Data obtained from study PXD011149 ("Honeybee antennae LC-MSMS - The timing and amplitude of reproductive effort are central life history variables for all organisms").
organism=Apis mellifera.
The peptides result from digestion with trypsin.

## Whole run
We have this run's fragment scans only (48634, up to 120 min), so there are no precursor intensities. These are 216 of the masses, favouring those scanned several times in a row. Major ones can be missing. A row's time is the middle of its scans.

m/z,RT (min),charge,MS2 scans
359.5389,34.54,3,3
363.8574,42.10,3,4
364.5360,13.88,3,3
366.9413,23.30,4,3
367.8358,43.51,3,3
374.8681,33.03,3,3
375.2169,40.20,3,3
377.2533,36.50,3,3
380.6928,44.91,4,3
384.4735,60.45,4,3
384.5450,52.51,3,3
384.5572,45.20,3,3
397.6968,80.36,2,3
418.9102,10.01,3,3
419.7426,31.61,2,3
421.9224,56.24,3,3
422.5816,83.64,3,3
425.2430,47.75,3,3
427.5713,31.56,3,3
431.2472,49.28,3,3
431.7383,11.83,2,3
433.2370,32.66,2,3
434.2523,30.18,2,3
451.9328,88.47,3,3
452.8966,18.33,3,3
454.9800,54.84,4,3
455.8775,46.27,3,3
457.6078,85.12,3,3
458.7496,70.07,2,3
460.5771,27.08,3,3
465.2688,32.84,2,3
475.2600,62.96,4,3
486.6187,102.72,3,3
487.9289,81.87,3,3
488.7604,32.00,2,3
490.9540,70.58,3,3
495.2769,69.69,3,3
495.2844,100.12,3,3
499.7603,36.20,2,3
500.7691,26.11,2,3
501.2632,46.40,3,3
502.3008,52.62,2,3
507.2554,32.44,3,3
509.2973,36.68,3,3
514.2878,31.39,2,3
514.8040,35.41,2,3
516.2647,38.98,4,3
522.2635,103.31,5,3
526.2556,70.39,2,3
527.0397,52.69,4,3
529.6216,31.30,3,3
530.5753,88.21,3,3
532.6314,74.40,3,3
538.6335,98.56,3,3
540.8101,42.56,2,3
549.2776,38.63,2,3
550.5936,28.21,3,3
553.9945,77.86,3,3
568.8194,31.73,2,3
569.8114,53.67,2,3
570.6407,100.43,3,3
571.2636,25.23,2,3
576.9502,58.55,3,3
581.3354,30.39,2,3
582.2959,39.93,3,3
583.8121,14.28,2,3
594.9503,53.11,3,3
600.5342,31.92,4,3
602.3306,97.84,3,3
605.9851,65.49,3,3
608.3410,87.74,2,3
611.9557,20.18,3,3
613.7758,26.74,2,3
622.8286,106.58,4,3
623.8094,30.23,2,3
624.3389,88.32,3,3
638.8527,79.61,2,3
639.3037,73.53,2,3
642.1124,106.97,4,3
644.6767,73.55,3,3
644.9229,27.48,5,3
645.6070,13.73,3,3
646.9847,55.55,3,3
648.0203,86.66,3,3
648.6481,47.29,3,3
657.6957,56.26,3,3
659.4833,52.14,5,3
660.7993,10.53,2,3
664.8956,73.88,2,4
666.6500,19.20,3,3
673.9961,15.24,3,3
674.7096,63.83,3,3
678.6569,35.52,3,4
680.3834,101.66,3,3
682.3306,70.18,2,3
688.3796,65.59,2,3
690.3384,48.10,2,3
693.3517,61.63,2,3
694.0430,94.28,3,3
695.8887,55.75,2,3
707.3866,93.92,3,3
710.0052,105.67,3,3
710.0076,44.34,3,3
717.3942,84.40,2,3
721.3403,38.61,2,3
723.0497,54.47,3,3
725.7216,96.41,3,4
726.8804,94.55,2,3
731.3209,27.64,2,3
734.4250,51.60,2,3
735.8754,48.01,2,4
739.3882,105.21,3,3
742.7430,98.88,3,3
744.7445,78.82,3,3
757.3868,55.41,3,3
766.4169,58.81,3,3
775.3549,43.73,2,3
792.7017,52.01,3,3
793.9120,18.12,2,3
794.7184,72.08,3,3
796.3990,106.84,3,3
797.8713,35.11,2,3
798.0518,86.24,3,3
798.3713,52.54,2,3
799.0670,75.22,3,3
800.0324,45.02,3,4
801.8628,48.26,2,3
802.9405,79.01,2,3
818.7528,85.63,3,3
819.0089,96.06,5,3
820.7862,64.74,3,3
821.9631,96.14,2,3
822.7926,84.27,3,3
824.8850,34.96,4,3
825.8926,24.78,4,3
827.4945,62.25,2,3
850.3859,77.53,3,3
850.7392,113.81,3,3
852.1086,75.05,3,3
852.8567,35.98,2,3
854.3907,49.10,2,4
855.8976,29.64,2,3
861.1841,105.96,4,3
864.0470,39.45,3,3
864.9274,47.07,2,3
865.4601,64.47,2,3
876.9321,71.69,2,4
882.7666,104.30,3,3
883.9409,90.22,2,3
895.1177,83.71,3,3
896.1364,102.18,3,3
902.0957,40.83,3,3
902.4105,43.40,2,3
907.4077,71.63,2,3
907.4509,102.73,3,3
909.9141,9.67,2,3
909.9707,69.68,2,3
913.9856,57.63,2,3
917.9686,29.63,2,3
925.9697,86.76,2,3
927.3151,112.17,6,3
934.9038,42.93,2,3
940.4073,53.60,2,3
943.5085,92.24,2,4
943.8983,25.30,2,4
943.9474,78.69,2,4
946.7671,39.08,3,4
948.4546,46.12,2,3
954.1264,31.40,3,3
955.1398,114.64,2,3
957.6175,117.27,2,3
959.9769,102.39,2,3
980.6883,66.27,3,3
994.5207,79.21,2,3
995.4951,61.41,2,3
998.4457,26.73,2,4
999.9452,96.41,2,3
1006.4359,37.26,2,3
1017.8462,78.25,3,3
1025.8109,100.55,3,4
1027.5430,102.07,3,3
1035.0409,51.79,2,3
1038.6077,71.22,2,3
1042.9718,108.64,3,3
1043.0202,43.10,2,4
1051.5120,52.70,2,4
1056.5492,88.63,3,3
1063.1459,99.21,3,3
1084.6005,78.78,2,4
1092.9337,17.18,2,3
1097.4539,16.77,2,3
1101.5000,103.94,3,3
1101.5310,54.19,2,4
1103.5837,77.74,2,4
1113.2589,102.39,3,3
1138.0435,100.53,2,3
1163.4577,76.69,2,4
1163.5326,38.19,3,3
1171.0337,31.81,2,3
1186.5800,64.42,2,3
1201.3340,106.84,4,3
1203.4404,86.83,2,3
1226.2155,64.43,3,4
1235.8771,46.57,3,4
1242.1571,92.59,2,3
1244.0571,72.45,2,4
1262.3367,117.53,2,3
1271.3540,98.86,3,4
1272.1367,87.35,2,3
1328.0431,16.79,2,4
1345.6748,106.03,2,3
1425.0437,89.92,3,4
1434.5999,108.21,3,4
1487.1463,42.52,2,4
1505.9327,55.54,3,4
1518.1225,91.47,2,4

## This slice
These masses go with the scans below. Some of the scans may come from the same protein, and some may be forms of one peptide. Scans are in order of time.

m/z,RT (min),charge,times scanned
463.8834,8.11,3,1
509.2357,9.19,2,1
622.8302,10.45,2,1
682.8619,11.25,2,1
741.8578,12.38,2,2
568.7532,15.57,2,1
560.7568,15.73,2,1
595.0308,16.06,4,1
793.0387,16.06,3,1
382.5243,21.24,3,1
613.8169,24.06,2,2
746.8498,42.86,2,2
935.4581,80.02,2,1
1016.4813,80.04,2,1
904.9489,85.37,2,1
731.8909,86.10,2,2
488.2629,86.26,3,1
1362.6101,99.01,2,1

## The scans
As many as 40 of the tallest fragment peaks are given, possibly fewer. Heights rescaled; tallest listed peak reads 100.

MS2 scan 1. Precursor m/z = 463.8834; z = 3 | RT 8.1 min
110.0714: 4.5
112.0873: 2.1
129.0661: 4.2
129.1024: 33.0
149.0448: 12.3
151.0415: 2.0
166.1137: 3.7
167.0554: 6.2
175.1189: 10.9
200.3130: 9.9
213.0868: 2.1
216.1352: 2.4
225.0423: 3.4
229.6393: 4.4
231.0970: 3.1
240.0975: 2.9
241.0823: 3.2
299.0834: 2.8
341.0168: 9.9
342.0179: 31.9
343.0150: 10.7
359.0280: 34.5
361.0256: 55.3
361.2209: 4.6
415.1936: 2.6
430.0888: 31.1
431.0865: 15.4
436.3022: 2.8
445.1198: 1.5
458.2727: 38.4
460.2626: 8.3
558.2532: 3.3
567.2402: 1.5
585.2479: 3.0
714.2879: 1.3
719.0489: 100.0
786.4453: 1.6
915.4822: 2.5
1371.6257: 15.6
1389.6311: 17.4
Possible peptides:
1. EQEREEEERR | highly likely, 90%
Identified fragments:
110.0714: 4.5 "none"
112.0873: 2.1 "R-NH3 immonium"
129.0661: 4.2 "none"
129.1024: 33.0 "none"
149.0448: 12.3 "none"
151.0415: 2.0 "none"
166.1137: 3.7 "y2 2+"
167.0554: 6.2 "none"
175.1189: 10.9 "y1"
200.3130: 9.9 "none"
213.0868: 2.1 "none"
216.1352: 2.4 "none"
225.0423: 3.4 "none"
229.6393: 4.4 "none"
231.0970: 3.1 "none"
240.0975: 2.9 "b2-H2O"
241.0823: 3.2 "b2-NH3"
299.0834: 2.8 "none"
341.0168: 9.9 "none"
342.0179: 31.9 "none"
343.0150: 10.7 "none"
359.0280: 34.5 "none"
361.0256: 55.3 "none"
361.2209: 4.6 "none"
415.1936: 2.6 "y6-H2O 2+"
430.0888: 31.1 "none"
431.0865: 15.4 "none"
436.3022: 2.8 "none"
445.1198: 1.5 "none"
458.2727: 38.4 "none"
460.2626: 8.3 "y3"
558.2532: 3.3 "y8-NH3 2+"
567.2402: 1.5 "none"
585.2479: 3.0 "none"
714.2879: 1.3 "none"
719.0489: 100.0 "none"
786.4453: 1.6 "none"
915.4822: 2.5 "none"
1371.6257: 15.6 "none"
1389.6311: 17.4 "prec"

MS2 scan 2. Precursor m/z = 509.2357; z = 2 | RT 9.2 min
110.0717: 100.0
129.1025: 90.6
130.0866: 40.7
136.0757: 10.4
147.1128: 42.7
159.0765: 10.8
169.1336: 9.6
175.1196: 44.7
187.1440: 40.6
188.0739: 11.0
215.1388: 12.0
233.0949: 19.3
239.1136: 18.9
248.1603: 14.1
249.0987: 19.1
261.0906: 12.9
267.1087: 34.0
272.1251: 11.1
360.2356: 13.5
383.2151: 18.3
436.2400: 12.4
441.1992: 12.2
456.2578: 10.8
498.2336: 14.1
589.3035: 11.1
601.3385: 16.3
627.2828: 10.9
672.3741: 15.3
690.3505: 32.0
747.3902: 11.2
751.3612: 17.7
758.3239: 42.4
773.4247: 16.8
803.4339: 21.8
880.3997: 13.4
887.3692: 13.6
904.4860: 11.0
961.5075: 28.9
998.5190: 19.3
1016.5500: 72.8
Possible peptides:
1. HEWESTTK | almost certain, 99%
Identified fragments:
110.0717: 100.0 "H immonium"
129.1025: 90.6 "y1-H2O"
130.0866: 40.7 "y1-NH3"
136.0757: 10.4 "none"
147.1128: 42.7 "y1"
159.0765: 10.8 "none"
169.1336: 9.6 "none"
175.1196: 44.7 "none"
187.1440: 40.6 "none"
188.0739: 11.0 "none"
215.1388: 12.0 "none"
233.0949: 19.3 "none"
239.1136: 18.9 "a2"
248.1603: 14.1 "y2"
249.0987: 19.1 "b2-H2O"
261.0906: 12.9 "none"
267.1087: 34.0 "b2"
272.1251: 11.1 "none"
360.2356: 13.5 "none"
383.2151: 18.3 "none"
436.2400: 12.4 "y4"
441.1992: 12.2 "none"
456.2578: 10.8 "none"
498.2336: 14.1 "none"
589.3035: 11.1 "none"
601.3385: 16.3 "none"
627.2828: 10.9 "none"
672.3741: 15.3 "none"
690.3505: 32.0 "none"
747.3902: 11.2 "none"
751.3612: 17.7 "y6"
758.3239: 42.4 "none"
773.4247: 16.8 "none"
803.4339: 21.8 "none"
880.3997: 13.4 "y7"
887.3692: 13.6 "none"
904.4860: 11.0 "none"
961.5075: 28.9 "none"
998.5190: 19.3 "none"
1016.5500: 72.8 "none"

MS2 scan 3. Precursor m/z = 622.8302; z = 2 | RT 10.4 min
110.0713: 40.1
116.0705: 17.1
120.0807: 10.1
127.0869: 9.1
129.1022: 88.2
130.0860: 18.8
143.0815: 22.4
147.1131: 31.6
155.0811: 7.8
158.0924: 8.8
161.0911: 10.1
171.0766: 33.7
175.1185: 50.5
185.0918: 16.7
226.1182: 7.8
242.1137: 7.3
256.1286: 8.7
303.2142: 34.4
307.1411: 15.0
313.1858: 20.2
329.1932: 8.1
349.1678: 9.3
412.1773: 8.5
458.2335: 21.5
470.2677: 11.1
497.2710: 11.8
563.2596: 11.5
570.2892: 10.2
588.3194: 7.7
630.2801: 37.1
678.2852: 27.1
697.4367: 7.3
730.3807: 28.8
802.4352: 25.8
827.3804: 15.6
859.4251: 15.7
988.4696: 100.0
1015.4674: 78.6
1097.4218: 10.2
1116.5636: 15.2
Possible peptides:
1. KKEEAAAAEAAR | highly likely, 90%
Identified fragments:
110.0713: 40.1 "none"
116.0705: 17.1 "none"
120.0807: 10.1 "none"
127.0869: 9.1 "none"
129.1022: 88.2 "none"
130.0860: 18.8 "none"
143.0815: 22.4 "none"
147.1131: 31.6 "none"
155.0811: 7.8 "none"
158.0924: 8.8 "y1-NH3"
161.0911: 10.1 "none"
171.0766: 33.7 "none"
175.1185: 50.5 "y1"
185.0918: 16.7 "none"
226.1182: 7.8 "none"
242.1137: 7.3 "none"
256.1286: 8.7 "none"
303.2142: 34.4 "none"
307.1411: 15.0 "none"
313.1858: 20.2 "none"
329.1932: 8.1 "none"
349.1678: 9.3 "none"
412.1773: 8.5 "none"
458.2335: 21.5 "none"
470.2677: 11.1 "none"
497.2710: 11.8 "b4-H2O"
563.2596: 11.5 "none"
570.2892: 10.2 "none"
588.3194: 7.7 "none"
630.2801: 37.1 "none"
678.2852: 27.1 "none"
697.4367: 7.3 "none"
730.3807: 28.8 "y8"
802.4352: 25.8 "none"
827.3804: 15.6 "none"
859.4251: 15.7 "y9"
988.4696: 100.0 "y10"
1015.4674: 78.6 "none"
1097.4218: 10.2 "none"
1116.5636: 15.2 "y11"

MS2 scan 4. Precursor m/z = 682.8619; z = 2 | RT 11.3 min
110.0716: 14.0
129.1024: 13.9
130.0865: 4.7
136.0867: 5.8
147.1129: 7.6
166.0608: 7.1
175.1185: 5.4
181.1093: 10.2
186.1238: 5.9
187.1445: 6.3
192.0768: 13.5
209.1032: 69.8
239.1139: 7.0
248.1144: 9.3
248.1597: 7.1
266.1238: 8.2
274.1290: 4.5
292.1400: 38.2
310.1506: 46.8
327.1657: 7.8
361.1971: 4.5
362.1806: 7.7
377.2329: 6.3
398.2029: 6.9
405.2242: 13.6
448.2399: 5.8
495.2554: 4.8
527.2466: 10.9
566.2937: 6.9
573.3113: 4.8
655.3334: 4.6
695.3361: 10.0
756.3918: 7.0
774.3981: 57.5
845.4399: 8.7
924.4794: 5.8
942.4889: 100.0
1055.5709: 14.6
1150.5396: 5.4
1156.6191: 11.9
Possible peptides:
1. AHTLPAPTQAETK | almost certain, 99%
Identified fragments:
110.0716: 14.0 "H immonium"
129.1024: 13.9 "y1-H2O"
130.0865: 4.7 "y1-NH3"
136.0867: 5.8 "none"
147.1129: 7.6 "y1"
166.0608: 7.1 "none"
175.1185: 5.4 "none"
181.1093: 10.2 "a2"
186.1238: 5.9 "none"
187.1445: 6.3 "none"
192.0768: 13.5 "none"
209.1032: 69.8 "b2"
239.1139: 7.0 "int. HT"
248.1144: 9.3 "none"
248.1597: 7.1 "y2"
266.1238: 8.2 "none"
274.1290: 4.5 "none"
292.1400: 38.2 "b3-H2O"
310.1506: 46.8 "b3"
327.1657: 7.8 "int. PTQ"
361.1971: 4.5 "none"
362.1806: 7.7 "none"
377.2329: 6.3 "none"
398.2029: 6.9 "int. APTQ"
405.2242: 13.6 "b4-H2O"
448.2399: 5.8 "y4"
495.2554: 4.8 "int. PAPTQ"
527.2466: 10.9 "int. PTQAE"
566.2937: 6.9 "int. PAPTQA"
573.3113: 4.8 "b6-H2O"
655.3334: 4.6 "none"
695.3361: 10.0 "none"
756.3918: 7.0 "y7-H2O"
774.3981: 57.5 "y7"
845.4399: 8.7 "y8"
924.4794: 5.8 "y9-H2O"
942.4889: 100.0 "y9"
1055.5709: 14.6 "y10"
1150.5396: 5.4 "none"
1156.6191: 11.9 "y11"

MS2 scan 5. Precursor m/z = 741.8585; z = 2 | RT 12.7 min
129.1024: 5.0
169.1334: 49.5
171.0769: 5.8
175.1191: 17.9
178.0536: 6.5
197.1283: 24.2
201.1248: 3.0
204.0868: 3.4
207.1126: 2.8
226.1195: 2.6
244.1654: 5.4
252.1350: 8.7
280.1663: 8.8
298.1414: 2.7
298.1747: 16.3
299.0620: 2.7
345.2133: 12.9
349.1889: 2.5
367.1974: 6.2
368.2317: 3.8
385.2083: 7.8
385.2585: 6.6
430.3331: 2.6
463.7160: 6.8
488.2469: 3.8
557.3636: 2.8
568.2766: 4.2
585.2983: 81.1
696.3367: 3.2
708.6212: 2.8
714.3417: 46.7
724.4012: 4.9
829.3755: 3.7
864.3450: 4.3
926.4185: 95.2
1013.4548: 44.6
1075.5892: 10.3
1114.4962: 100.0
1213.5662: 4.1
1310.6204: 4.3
Possible peptides:
1. ATPVTSPDEPPSER | almost certain, 99%
Identified fragments:
129.1024: 5.0 "none"
169.1334: 49.5 "int. PV-CO"
171.0769: 5.8 "none"
175.1191: 17.9 "y1"
178.0536: 6.5 "none"
197.1283: 24.2 "int. PV"
201.1248: 3.0 "int. VT"
204.0868: 3.4 "none"
207.1126: 2.8 "none"
226.1195: 2.6 "none"
244.1654: 5.4 "none"
252.1350: 8.7 "b3-H2O"
280.1663: 8.8 "int. TPV-H2O"
298.1414: 2.7 "none"
298.1747: 16.3 "int. TPV"
299.0620: 2.7 "none"
345.2133: 12.9 "none"
349.1889: 2.5 "none"
367.1974: 6.2 "none"
368.2317: 3.8 "none"
385.2083: 7.8 "int. PVTS"
385.2585: 6.6 "none"
430.3331: 2.6 "none"
463.7160: 6.8 "y8 2+"
488.2469: 3.8 "y4"
557.3636: 2.8 "none"
568.2766: 4.2 "y5-NH3"
585.2983: 81.1 "y5"
696.3367: 3.2 "y6-H2O"
708.6212: 2.8 "none"
714.3417: 46.7 "y6"
724.4012: 4.9 "none"
829.3755: 3.7 "y7"
864.3450: 4.3 "none"
926.4185: 95.2 "y8"
1013.4548: 44.6 "y9"
1075.5892: 10.3 "none"
1114.4962: 100.0 "y10"
1213.5662: 4.1 "y11"
1310.6204: 4.3 "y12"

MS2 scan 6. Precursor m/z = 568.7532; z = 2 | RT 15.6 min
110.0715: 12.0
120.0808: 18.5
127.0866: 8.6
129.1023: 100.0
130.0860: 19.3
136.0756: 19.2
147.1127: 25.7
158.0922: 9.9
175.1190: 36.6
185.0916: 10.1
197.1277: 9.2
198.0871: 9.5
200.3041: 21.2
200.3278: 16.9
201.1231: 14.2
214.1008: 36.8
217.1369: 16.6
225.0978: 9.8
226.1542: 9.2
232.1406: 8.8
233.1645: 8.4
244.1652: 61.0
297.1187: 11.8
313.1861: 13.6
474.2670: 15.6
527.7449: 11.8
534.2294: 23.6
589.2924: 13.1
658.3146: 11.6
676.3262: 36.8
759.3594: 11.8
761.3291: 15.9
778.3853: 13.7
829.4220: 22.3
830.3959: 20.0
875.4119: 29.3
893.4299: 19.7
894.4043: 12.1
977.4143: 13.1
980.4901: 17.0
Possible peptides:
1. QNAM(+15.99)SDELGR | almost certain, 99%
Identified fragments:
110.0715: 12.0 "none"
120.0808: 18.5 "none"
127.0866: 8.6 "none"
129.1023: 100.0 "none"
130.0860: 19.3 "none"
136.0756: 19.2 "none"
147.1127: 25.7 "none"
158.0922: 9.9 "y1-NH3"
175.1190: 36.6 "y1"
185.0916: 10.1 "none"
197.1277: 9.2 "none"
198.0871: 9.5 "none"
200.3041: 21.2 "none"
200.3278: 16.9 "none"
201.1231: 14.2 "none"
214.1008: 36.8 "none"
217.1369: 16.6 "none"
225.0978: 9.8 "b2-H2O"
226.1542: 9.2 "none"
232.1406: 8.8 "y2"
233.1645: 8.4 "none"
244.1652: 61.0 "none"
297.1187: 11.8 "b3-NH3"
313.1861: 13.6 "none"
474.2670: 15.6 "y4"
527.7449: 11.8 "none"
534.2294: 23.6 "none"
589.2924: 13.1 "y5"
658.3146: 11.6 "y6-H2O"
676.3262: 36.8 "y6"
759.3594: 11.8 "y7-CH4SO"
761.3291: 15.9 "none"
778.3853: 13.7 "none"
829.4220: 22.3 "none"
830.3959: 20.0 "y8-CH4SO"
875.4119: 29.3 "none"
893.4299: 19.7 "none"
894.4043: 12.1 "y8"
977.4143: 13.1 "none"
980.4901: 17.0 "none"

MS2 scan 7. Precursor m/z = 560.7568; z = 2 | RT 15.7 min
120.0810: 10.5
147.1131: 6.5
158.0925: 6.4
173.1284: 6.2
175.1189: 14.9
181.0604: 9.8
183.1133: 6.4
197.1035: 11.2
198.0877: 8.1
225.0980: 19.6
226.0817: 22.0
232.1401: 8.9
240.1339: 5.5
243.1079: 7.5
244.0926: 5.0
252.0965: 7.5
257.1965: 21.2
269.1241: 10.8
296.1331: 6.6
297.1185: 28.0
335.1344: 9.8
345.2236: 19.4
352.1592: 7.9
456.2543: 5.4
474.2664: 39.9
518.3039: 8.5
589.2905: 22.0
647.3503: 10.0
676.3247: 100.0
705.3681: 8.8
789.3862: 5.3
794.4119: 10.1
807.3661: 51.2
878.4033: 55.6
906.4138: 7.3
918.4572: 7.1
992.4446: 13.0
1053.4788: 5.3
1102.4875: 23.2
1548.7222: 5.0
Against scan 6, this peptide measures about 15.99 Da lighter. Recurring here: scan 6's y1, y2, y4, y5 and y6. Shifted by that mass: scan 6's y8 to 878.40.
Possible peptides:
1. QNAMSDELGR | almost certain, 99%
Identified fragments:
120.0810: 10.5 "none"
147.1131: 6.5 "none"
158.0925: 6.4 "y1-NH3"
173.1284: 6.2 "none"
175.1189: 14.9 "y1"
181.0604: 9.8 "none"
183.1133: 6.4 "none"
197.1035: 11.2 "none"
198.0877: 8.1 "none"
225.0980: 19.6 "b2-H2O"
226.0817: 22.0 "b2-NH3"
232.1401: 8.9 "y2"
240.1339: 5.5 "none"
243.1079: 7.5 "b2"
244.0926: 5.0 "none"
252.0965: 7.5 "none"
257.1965: 21.2 "none"
269.1241: 10.8 "none"
296.1331: 6.6 "b3-H2O"
297.1185: 28.0 "b3-NH3"
335.1344: 9.8 "none"
345.2236: 19.4 "y3"
352.1592: 7.9 "none"
456.2543: 5.4 "y4-H2O"
474.2664: 39.9 "y4"
518.3039: 8.5 "none"
589.2905: 22.0 "y5"
647.3503: 10.0 "none"
676.3247: 100.0 "y6"
705.3681: 8.8 "none"
789.3862: 5.3 "none"
794.4119: 10.1 "none"
807.3661: 51.2 "y7"
878.4033: 55.6 "y8"
906.4138: 7.3 "none"
918.4572: 7.1 "none"
992.4446: 13.0 "y9"
1053.4788: 5.3 "none"
1102.4875: 23.2 "none"
1548.7222: 5.0 "none"

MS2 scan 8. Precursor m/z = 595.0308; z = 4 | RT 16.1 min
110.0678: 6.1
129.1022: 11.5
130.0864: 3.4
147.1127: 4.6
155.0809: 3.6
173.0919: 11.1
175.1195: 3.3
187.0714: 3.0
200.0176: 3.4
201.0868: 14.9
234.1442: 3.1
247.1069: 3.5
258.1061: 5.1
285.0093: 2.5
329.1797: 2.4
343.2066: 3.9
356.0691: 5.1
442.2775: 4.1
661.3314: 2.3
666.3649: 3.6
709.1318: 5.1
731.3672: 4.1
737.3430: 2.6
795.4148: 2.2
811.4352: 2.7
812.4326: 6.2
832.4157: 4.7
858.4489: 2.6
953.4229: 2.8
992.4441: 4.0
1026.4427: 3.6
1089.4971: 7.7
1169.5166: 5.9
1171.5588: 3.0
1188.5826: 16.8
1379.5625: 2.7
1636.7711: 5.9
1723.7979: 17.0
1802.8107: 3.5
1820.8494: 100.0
Possible peptides:
1. AEAEGVPSGERPTGEDESHVAPR | highly likely, 90%
Identified fragments:
110.0678: 6.1 "none"
129.1022: 11.5 "none"
130.0864: 3.4 "none"
147.1127: 4.6 "none"
155.0809: 3.6 "none"
173.0919: 11.1 "a2"
175.1195: 3.3 "y1"
187.0714: 3.0 "int. EG"
200.0176: 3.4 "none"
201.0868: 14.9 "b2"
234.1442: 3.1 "none"
247.1069: 3.5 "none"
258.1061: 5.1 "int. AEG"
285.0093: 2.5 "none"
329.1797: 2.4 "none"
343.2066: 3.9 "y3"
356.0691: 5.1 "none"
442.2775: 4.1 "y4"
661.3314: 2.3 "none"
666.3649: 3.6 "y6"
709.1318: 5.1 "none"
731.3672: 4.1 "none"
737.3430: 2.6 "none"
795.4148: 2.2 "y7"
811.4352: 2.7 "none"
812.4326: 6.2 "none"
832.4157: 4.7 "none"
858.4489: 2.6 "none"
953.4229: 2.8 "none"
992.4441: 4.0 "none"
1026.4427: 3.6 "none"
1089.4971: 7.7 "none"
1169.5166: 5.9 "none"
1171.5588: 3.0 "none"
1188.5826: 16.8 "none"
1379.5625: 2.7 "none"
1636.7711: 5.9 "y15"
1723.7979: 17.0 "y16"
1802.8107: 3.5 "y17-H2O"
1820.8494: 100.0 "y17"

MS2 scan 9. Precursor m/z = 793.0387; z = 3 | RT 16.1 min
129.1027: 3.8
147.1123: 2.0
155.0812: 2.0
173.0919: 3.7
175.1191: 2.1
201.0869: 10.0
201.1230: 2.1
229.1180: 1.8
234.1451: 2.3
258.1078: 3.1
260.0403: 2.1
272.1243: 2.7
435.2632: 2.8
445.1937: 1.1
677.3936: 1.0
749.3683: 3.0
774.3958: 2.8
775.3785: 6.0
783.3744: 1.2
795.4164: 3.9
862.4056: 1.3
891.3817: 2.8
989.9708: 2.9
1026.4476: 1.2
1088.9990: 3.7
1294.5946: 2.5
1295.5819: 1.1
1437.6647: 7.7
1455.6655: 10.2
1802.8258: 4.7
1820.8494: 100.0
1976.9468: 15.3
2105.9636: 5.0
Same neutral mass as scan 8, at another charge and at about the same time. Recurring here: scan 8's b2, y1, y7 and y17.
Possible peptides:
1. AEAEGVPSGERPTGEDESHVAPR | highly likely, 90%
Identified fragments:
129.1027: 3.8 "none"
147.1123: 2.0 "none"
155.0812: 2.0 "none"
173.0919: 3.7 "a2"
175.1191: 2.1 "y1"
201.0869: 10.0 "b2"
201.1230: 2.1 "none"
229.1180: 1.8 "none"
234.1451: 2.3 "none"
258.1078: 3.1 "int. AEG"
260.0403: 2.1 "none"
272.1243: 2.7 "b3"
435.2632: 2.8 "none"
445.1937: 1.1 "none"
677.3936: 1.0 "none"
749.3683: 3.0 "none"
774.3958: 2.8 "none"
775.3785: 6.0 "none"
783.3744: 1.2 "none"
795.4164: 3.9 "y7"
862.4056: 1.3 "y16 2+"
891.3817: 2.8 "b18-NH3 2+"
989.9708: 2.9 "none"
1026.4476: 1.2 "none"
1088.9990: 3.7 "none"
1294.5946: 2.5 "y12"
1295.5819: 1.1 "none"
1437.6647: 7.7 "none"
1455.6655: 10.2 "none"
1802.8258: 4.7 "y17-H2O"
1820.8494: 100.0 "y17"
1976.9468: 15.3 "y19"
2105.9636: 5.0 "b21"

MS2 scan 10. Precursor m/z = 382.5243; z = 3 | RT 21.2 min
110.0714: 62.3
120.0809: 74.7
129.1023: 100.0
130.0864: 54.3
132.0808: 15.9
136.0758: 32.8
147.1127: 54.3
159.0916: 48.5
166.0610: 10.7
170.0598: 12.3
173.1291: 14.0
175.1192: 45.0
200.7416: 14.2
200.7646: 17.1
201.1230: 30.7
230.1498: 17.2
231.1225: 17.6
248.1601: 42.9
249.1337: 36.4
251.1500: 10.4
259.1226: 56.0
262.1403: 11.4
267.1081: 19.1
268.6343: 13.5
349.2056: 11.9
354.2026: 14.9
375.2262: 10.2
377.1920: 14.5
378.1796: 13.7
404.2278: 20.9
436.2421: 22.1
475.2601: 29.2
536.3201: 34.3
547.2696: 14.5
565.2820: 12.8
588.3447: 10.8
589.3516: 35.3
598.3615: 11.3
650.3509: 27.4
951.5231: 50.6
Compared with scan 2, this peptide measures about 128.09 Da heavier. The peaks in common include scan 2's y1, y2 and y4.
Possible peptides:
1. KHEWESTTK | almost certain, 99%
Identified fragments:
110.0714: 62.3 "H immonium"
120.0809: 74.7 "none"
129.1023: 100.0 "y1-H2O"
130.0864: 54.3 "y1-NH3"
132.0808: 15.9 "none"
136.0758: 32.8 "none"
147.1127: 54.3 "y1"
159.0916: 48.5 "W immonium"
166.0610: 10.7 "none"
170.0598: 12.3 "none"
173.1291: 14.0 "none"
175.1192: 45.0 "none"
200.7416: 14.2 "none"
200.7646: 17.1 "none"
201.1230: 30.7 "none"
230.1498: 17.2 "y2-H2O"
231.1225: 17.6 "none"
248.1601: 42.9 "y2"
249.1337: 36.4 "b2-NH3"
251.1500: 10.4 "none"
259.1226: 56.0 "none"
262.1403: 11.4 "none"
267.1081: 19.1 "none"
268.6343: 13.5 "none"
349.2056: 11.9 "y3"
354.2026: 14.9 "none"
375.2262: 10.2 "none"
377.1920: 14.5 "b3-H2O"
378.1796: 13.7 "b3-NH3"
404.2278: 20.9 "none"
436.2421: 22.1 "y4"
475.2601: 29.2 "none"
536.3201: 34.3 "none"
547.2696: 14.5 "y5-H2O"
565.2820: 12.8 "y5"
588.3447: 10.8 "none"
589.3516: 35.3 "none"
598.3615: 11.3 "none"
650.3509: 27.4 "none"
951.5231: 50.6 "none"

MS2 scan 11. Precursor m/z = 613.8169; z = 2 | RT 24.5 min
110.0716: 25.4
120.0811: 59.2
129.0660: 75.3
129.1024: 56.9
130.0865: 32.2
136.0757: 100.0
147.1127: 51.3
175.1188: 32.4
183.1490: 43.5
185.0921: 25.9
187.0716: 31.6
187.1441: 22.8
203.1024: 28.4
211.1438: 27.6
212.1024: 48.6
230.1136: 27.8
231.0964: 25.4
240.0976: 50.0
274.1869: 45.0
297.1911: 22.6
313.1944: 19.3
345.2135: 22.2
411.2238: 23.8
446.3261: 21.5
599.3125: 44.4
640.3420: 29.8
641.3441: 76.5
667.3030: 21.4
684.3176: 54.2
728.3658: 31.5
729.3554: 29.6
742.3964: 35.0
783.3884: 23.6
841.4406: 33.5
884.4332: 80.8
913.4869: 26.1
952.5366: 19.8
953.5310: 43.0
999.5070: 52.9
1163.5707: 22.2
Possible peptides:
1. GATITVASDYTK | almost certain, 99%
Identified fragments:
110.0716: 25.4 "none"
120.0811: 59.2 "none"
129.0660: 75.3 "b2"
129.1024: 56.9 "y1-H2O"
130.0865: 32.2 "y1-NH3"
136.0757: 100.0 "Y immonium"
147.1127: 51.3 "y1"
175.1188: 32.4 "none"
183.1490: 43.5 "none"
185.0921: 25.9 "none"
187.0716: 31.6 "none"
187.1441: 22.8 "none"
203.1024: 28.4 "none"
211.1438: 27.6 "none"
212.1024: 48.6 "b3-H2O"
230.1136: 27.8 "b3"
231.0964: 25.4 "none"
240.0976: 50.0 "none"
274.1869: 45.0 "none"
297.1911: 22.6 "none"
313.1944: 19.3 "none"
345.2135: 22.2 "none"
411.2238: 23.8 "y3"
446.3261: 21.5 "none"
599.3125: 44.4 "none"
640.3420: 29.8 "none"
641.3441: 76.5 "none"
667.3030: 21.4 "none"
684.3176: 54.2 "y6"
728.3658: 31.5 "none"
729.3554: 29.6 "none"
742.3964: 35.0 "none"
783.3884: 23.6 "y7"
841.4406: 33.5 "none"
884.4332: 80.8 "y8"
913.4869: 26.1 "none"
952.5366: 19.8 "none"
953.5310: 43.0 "none"
999.5070: 52.9 "none"
1163.5707: 22.2 "none"

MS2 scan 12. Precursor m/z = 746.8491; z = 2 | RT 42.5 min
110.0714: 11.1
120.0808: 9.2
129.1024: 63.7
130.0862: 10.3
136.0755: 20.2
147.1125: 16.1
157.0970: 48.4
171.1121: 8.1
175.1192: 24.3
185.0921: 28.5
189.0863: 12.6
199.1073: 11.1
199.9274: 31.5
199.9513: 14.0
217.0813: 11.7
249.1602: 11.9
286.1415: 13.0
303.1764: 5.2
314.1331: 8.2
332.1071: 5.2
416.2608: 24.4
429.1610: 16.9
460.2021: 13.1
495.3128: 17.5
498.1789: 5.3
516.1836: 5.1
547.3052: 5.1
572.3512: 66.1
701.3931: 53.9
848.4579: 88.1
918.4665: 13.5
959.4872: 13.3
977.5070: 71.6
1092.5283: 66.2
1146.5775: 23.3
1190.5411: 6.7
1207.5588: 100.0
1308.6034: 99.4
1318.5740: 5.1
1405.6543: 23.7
Possible peptides:
1. SPTDDEFEGVLQR | almost certain, 99%
Identified fragments:
110.0714: 11.1 "none"
120.0808: 9.2 "F immonium"
129.1024: 63.7 "none"
130.0862: 10.3 "none"
136.0755: 20.2 "none"
147.1125: 16.1 "none"
157.0970: 48.4 "a2"
171.1121: 8.1 "int. PT-CO"
175.1192: 24.3 "y1"
185.0921: 28.5 "b2"
189.0863: 12.6 "int. TD-CO"
199.1073: 11.1 "int. PT"
199.9274: 31.5 "none"
199.9513: 14.0 "none"
217.0813: 11.7 "int. TD"
249.1602: 11.9 "none"
286.1415: 13.0 "b3"
303.1764: 5.2 "y2"
314.1331: 8.2 "int. PTD"
332.1071: 5.2 "int. TDD"
416.2608: 24.4 "y3"
429.1610: 16.9 "int. PTDD"
460.2021: 13.1 "none"
495.3128: 17.5 "none"
498.1789: 5.3 "b5-H2O"
516.1836: 5.1 "none"
547.3052: 5.1 "none"
572.3512: 66.1 "y5"
701.3931: 53.9 "y6"
848.4579: 88.1 "y7"
918.4665: 13.5 "none"
959.4872: 13.3 "y8-H2O"
977.5070: 71.6 "y8"
1092.5283: 66.2 "y9"
1146.5775: 23.3 "none"
1190.5411: 6.7 "none"
1207.5588: 100.0 "y10"
1308.6034: 99.4 "y11"
1318.5740: 5.1 "b12"
1405.6543: 23.7 "y12"

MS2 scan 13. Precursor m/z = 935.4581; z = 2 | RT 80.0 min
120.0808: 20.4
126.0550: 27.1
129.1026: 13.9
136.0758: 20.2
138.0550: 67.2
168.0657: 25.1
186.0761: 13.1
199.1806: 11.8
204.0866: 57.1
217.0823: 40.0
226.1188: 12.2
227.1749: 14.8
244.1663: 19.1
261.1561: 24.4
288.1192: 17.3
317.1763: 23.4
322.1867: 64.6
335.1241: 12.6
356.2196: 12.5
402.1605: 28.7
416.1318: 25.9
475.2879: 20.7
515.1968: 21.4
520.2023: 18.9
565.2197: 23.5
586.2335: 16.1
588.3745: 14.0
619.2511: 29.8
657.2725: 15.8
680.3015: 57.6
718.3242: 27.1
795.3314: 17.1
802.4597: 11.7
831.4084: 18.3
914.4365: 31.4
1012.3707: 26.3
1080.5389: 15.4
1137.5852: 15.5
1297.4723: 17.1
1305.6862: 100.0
Possible peptides:
1. TDANYPAGFMDVITINK | almost certain, 99%
Identified fragments:
120.0808: 20.4 "F immonium"
126.0550: 27.1 "none"
129.1026: 13.9 "y1-H2O"
136.0758: 20.2 "Y immonium"
138.0550: 67.2 "none"
168.0657: 25.1 "none"
186.0761: 13.1 "none"
199.1806: 11.8 "none"
204.0866: 57.1 "none"
217.0823: 40.0 "b2"
226.1188: 12.2 "int. PAG"
227.1749: 14.8 "none"
244.1663: 19.1 "none"
261.1561: 24.4 "y2"
288.1192: 17.3 "b3"
317.1763: 23.4 "none"
322.1867: 64.6 "none"
335.1241: 12.6 "none"
356.2196: 12.5 "none"
402.1605: 28.7 "b4"
416.1318: 25.9 "none"
475.2879: 20.7 "y4"
515.1968: 21.4 "none"
520.2023: 18.9 "none"
565.2197: 23.5 "b5"
586.2335: 16.1 "none"
588.3745: 14.0 "y5"
619.2511: 29.8 "int. PAGFMD"
657.2725: 15.8 "none"
680.3015: 57.6 "none"
718.3242: 27.1 "none"
795.3314: 17.1 "none"
802.4597: 11.7 "y7"
831.4084: 18.3 "none"
914.4365: 31.4 "none"
1012.3707: 26.3 "none"
1080.5389: 15.4 "none"
1137.5852: 15.5 "y10"
1297.4723: 17.1 "none"
1305.6862: 100.0 "y12"

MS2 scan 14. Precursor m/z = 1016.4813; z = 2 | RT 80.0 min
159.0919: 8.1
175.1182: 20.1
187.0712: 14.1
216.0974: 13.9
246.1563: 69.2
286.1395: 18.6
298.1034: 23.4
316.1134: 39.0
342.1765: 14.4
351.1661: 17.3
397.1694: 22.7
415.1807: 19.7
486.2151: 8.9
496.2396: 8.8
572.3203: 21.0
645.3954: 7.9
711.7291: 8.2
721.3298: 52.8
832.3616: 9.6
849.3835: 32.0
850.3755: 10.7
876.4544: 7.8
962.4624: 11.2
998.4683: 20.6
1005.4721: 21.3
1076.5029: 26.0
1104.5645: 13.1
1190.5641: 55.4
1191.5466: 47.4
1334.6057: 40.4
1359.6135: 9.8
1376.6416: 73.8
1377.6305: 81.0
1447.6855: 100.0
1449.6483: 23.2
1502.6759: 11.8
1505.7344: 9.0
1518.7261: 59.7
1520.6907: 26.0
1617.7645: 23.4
Possible peptides:
1. EGEVVAAWNNLQSLC(+57.02)DAR | almost certain, 99%
Identified fragments:
159.0919: 8.1 "W immonium"
175.1182: 20.1 "y1"
187.0712: 14.1 "b2"
216.0974: 13.9 "int. QS"
246.1563: 69.2 "y2"
286.1395: 18.6 "int. GEV"
298.1034: 23.4 "b3-H2O"
316.1134: 39.0 "b3"
342.1765: 14.4 "int. NNL"
351.1661: 17.3 "none"
397.1694: 22.7 "b4-H2O"
415.1807: 19.7 "b4"
486.2151: 8.9 "none"
496.2396: 8.8 "b5-H2O"
572.3203: 21.0 "none"
645.3954: 7.9 "none"
711.7291: 8.2 "none"
721.3298: 52.8 "y6"
832.3616: 9.6 "y7-NH3"
849.3835: 32.0 "y7"
850.3755: 10.7 "none"
876.4544: 7.8 "none"
962.4624: 11.2 "y8"
998.4683: 20.6 "none"
1005.4721: 21.3 "none"
1076.5029: 26.0 "y9"
1104.5645: 13.1 "none"
1190.5641: 55.4 "y10"
1191.5466: 47.4 "none"
1334.6057: 40.4 "none"
1359.6135: 9.8 "y11-NH3"
1376.6416: 73.8 "y11"
1377.6305: 81.0 "none"
1447.6855: 100.0 "y12"
1449.6483: 23.2 "none"
1502.6759: 11.8 "none"
1505.7344: 9.0 "none"
1518.7261: 59.7 "y13"
1520.6907: 26.0 "none"
1617.7645: 23.4 "y14"

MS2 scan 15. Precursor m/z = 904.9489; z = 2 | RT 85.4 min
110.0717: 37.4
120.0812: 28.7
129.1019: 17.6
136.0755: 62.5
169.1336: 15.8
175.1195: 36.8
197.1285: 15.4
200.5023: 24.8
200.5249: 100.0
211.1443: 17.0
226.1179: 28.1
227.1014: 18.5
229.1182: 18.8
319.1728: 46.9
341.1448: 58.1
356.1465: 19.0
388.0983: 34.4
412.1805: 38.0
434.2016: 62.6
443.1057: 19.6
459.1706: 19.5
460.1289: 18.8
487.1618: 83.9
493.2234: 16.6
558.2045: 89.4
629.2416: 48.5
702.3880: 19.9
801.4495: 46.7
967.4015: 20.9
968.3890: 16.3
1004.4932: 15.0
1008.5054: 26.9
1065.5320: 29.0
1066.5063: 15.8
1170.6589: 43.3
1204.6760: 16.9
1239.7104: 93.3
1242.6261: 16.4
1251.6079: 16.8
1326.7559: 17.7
Possible peptides:
1. LDIDTWGPQTWSVYK | more likely than not, 80%
Identified fragments:
110.0717: 37.4 "none"
120.0812: 28.7 "none"
129.1019: 17.6 "y1-H2O"
136.0755: 62.5 "Y immonium"
169.1336: 15.8 "none"
175.1195: 36.8 "none"
197.1285: 15.4 "none"
200.5023: 24.8 "none"
200.5249: 100.0 "none"
211.1443: 17.0 "none"
226.1179: 28.1 "none"
227.1014: 18.5 "none"
229.1182: 18.8 "b2"
319.1728: 46.9 "none"
341.1448: 58.1 "none"
356.1465: 19.0 "none"
388.0983: 34.4 "none"
412.1805: 38.0 "none"
434.2016: 62.6 "none"
443.1057: 19.6 "none"
459.1706: 19.5 "none"
460.1289: 18.8 "none"
487.1618: 83.9 "none"
493.2234: 16.6 "none"
558.2045: 89.4 "none"
629.2416: 48.5 "none"
702.3880: 19.9 "none"
801.4495: 46.7 "none"
967.4015: 20.9 "none"
968.3890: 16.3 "none"
1004.4932: 15.0 "none"
1008.5054: 26.9 "y8"
1065.5320: 29.0 "y9"
1066.5063: 15.8 "none"
1170.6589: 43.3 "none"
1204.6760: 16.9 "none"
1239.7104: 93.3 "none"
1242.6261: 16.4 "none"
1251.6079: 16.8 "y10"
1326.7559: 17.7 "none"

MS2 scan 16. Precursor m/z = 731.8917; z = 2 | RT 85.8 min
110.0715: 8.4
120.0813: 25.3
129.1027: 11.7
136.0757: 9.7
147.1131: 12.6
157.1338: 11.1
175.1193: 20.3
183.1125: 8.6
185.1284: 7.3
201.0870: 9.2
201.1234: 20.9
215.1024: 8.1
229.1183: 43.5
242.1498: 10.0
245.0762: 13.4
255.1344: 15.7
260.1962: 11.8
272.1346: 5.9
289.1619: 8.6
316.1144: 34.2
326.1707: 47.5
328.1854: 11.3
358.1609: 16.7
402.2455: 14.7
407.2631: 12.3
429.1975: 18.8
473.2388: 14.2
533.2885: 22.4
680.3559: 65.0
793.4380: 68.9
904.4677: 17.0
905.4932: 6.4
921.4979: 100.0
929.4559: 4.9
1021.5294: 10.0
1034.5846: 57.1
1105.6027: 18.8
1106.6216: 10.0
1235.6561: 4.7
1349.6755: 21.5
Possible peptides:
1. LDEALQLFMLNR | almost certain, 99%
Identified fragments:
110.0715: 8.4 "none"
120.0813: 25.3 "F immonium"
129.1027: 11.7 "none"
136.0757: 9.7 "none"
147.1131: 12.6 "none"
157.1338: 11.1 "int. AL-CO"
175.1193: 20.3 "y1"
183.1125: 8.6 "none"
185.1284: 7.3 "int. AL"
201.0870: 9.2 "int. EA"
201.1234: 20.9 "a2"
215.1024: 8.1 "none"
229.1183: 43.5 "b2"
242.1498: 10.0 "int. LQ"
245.0762: 13.4 "int. DE"
255.1344: 15.7 "none"
260.1962: 11.8 "none"
272.1346: 5.9 "y2-NH3"
289.1619: 8.6 "y2"
316.1144: 34.2 "int. DEA"
326.1707: 47.5 "none"
328.1854: 11.3 "none"
358.1609: 16.7 "b3"
402.2455: 14.7 "y3"
407.2631: 12.3 "none"
429.1975: 18.8 "b4"
473.2388: 14.2 "none"
533.2885: 22.4 "y4"
680.3559: 65.0 "y5"
793.4380: 68.9 "y6"
904.4677: 17.0 "y7-NH3"
905.4932: 6.4 "none"
921.4979: 100.0 "y7"
929.4559: 4.9 "none"
1021.5294: 10.0 "none"
1034.5846: 57.1 "y8"
1105.6027: 18.8 "none"
1106.6216: 10.0 "none"
1235.6561: 4.7 "none"
1349.6755: 21.5 "none"

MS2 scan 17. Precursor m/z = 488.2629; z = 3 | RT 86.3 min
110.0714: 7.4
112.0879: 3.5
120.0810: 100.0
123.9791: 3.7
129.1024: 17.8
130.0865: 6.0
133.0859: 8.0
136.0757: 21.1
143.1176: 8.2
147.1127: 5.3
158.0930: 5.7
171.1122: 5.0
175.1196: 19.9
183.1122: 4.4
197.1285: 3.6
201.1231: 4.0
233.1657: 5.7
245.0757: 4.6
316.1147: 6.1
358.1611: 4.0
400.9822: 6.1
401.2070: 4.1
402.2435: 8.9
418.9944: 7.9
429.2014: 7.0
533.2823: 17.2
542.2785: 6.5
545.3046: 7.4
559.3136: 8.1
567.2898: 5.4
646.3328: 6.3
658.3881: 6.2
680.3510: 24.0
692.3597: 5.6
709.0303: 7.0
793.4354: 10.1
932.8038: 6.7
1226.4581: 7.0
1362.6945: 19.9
Same neutral mass as scan 16, in a different charge state. Shared peaks include scan 16's b3, b4, y1, y3, y4, y5 and y6.
Possible peptides:
1. LDEALQLFMLNR | almost certain, 99%
Identified fragments:
110.0714: 7.4 "none"
112.0879: 3.5 "R-NH3 immonium"
120.0810: 100.0 "F immonium"
123.9791: 3.7 "none"
129.1024: 17.8 "none"
130.0865: 6.0 "none"
133.0859: 8.0 "none"
136.0757: 21.1 "none"
143.1176: 8.2 "none"
147.1127: 5.3 "none"
158.0930: 5.7 "y1-NH3"
171.1122: 5.0 "none"
175.1196: 19.9 "y1"
183.1122: 4.4 "none"
197.1285: 3.6 "none"
201.1231: 4.0 "a2"
233.1657: 5.7 "none"
245.0757: 4.6 "int. DE"
316.1147: 6.1 "int. DEA"
358.1611: 4.0 "b3"
400.9822: 6.1 "none"
401.2070: 4.1 "none"
402.2435: 8.9 "y3"
418.9944: 7.9 "none"
429.2014: 7.0 "b4"
533.2823: 17.2 "y4"
542.2785: 6.5 "b5"
545.3046: 7.4 "none"
559.3136: 8.1 "none"
567.2898: 5.4 "none"
646.3328: 6.3 "none"
658.3881: 6.2 "none"
680.3510: 24.0 "y5"
692.3597: 5.6 "none"
709.0303: 7.0 "none"
793.4354: 10.1 "y6"
932.8038: 6.7 "none"
1226.4581: 7.0 "none"
1362.6945: 19.9 "none"

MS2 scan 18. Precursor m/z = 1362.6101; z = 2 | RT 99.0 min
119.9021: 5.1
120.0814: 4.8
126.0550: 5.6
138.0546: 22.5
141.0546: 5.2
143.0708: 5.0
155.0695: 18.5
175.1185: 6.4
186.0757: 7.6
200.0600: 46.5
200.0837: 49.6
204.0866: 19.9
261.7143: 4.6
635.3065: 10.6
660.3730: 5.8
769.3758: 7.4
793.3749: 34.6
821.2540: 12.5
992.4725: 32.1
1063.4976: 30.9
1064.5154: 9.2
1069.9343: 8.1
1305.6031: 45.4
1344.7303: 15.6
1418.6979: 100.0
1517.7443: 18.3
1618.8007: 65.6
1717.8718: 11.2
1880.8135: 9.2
Possible peptides:
1. DDSEMNEWVTVLNQAAQGTSGAGTSR | highly likely, 90%
Identified fragments:
119.9021: 5.1 "none"
120.0814: 4.8 "none"
126.0550: 5.6 "none"
138.0546: 22.5 "none"
141.0546: 5.2 "none"
143.0708: 5.0 "none"
155.0695: 18.5 "none"
175.1185: 6.4 "y1"
186.0757: 7.6 "none"
200.0600: 46.5 "none"
200.0837: 49.6 "none"
204.0866: 19.9 "none"
261.7143: 4.6 "none"
635.3065: 10.6 "y7"
660.3730: 5.8 "none"
769.3758: 7.4 "none"
793.3749: 34.6 "y9"
821.2540: 12.5 "b7"
992.4725: 32.1 "y11"
1063.4976: 30.9 "y12"
1064.5154: 9.2 "none"
1069.9343: 8.1 "none"
1305.6031: 45.4 "y14"
1344.7303: 15.6 "none"
1418.6979: 100.0 "y15"
1517.7443: 18.3 "y16"
1618.8007: 65.6 "y17"
1717.8718: 11.2 "y18"
1880.8135: 9.2 "none"

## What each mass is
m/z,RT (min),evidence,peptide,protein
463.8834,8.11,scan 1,EQEREEEERR,Spectrin beta chain (A0A7M7GUT9)
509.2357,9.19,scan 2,HEWESTTK,Spectrin beta chain (A0A7M7GUT9)
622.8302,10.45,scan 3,KKEEAAAAEAAR,Spectrin beta chain (A0A7M7GUT9)
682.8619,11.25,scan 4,AHTLPAPTQAETK,Spectrin beta chain (A0A7M7GUT9)
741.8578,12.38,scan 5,ATPVTSPDEPPSER,Spectrin beta chain (A0A7M7GUT9)
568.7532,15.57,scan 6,QNAM(+15.99)SDELGR,Spectrin beta chain (A0A7M7GUT9)
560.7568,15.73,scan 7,QNAMSDELGR,Spectrin beta chain (A0A7M7GUT9)
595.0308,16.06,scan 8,AEAEGVPSGERPTGEDESHVAPR,Spectrin beta chain (A0A7M7GUT9)
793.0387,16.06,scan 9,AEAEGVPSGERPTGEDESHVAPR,Spectrin beta chain (A0A7M7GUT9)
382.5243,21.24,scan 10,KHEWESTTK,Spectrin beta chain (A0A7M7GUT9)
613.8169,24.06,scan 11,GATITVASDYTK,Spectrin beta chain (A0A7M7GUT9)
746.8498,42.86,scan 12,SPTDDEFEGVLQR,Spectrin beta chain (A0A7M7GUT9)
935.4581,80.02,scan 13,TDANYPAGFMDVITINK,40S ribosomal protein S4 (A0A7M7RA30)
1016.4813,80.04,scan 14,EGEVVAAWNNLQSLC(+57.02)DAR,Spectrin beta chain (A0A7M7GUT9)
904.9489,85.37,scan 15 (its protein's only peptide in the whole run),LDIDTWGPQTWSVYK (uncertain),"protein-tyrosine-phosphatase (A0A7M7MVA0), if the peptide is right (rests on one peptide)"
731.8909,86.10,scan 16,LDEALQLFMLNR,Spectrin beta chain (A0A7M7GUT9)
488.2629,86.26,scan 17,LDEALQLFMLNR,Spectrin beta chain (A0A7M7GUT9)
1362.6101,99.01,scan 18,DDSEMNEWVTVLNQAAQGTSGAGTSR,Spectrin beta chain (A0A7M7GUT9)

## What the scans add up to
- Scans 1, 2, 3, 4, 5, 6, 7, 8, 9, 10, 11, 12, 14, 16, 17 and 18: 13 peptides of Spectrin beta chain (LOC411744, A0A7M7GUT9). These scans cover residues 1693-1704, 1824-1833, 1885-1902, 2090-2111, 2115-2151, 2254-2275, 2321-2332 and 2353-2391 of its 2401 residues.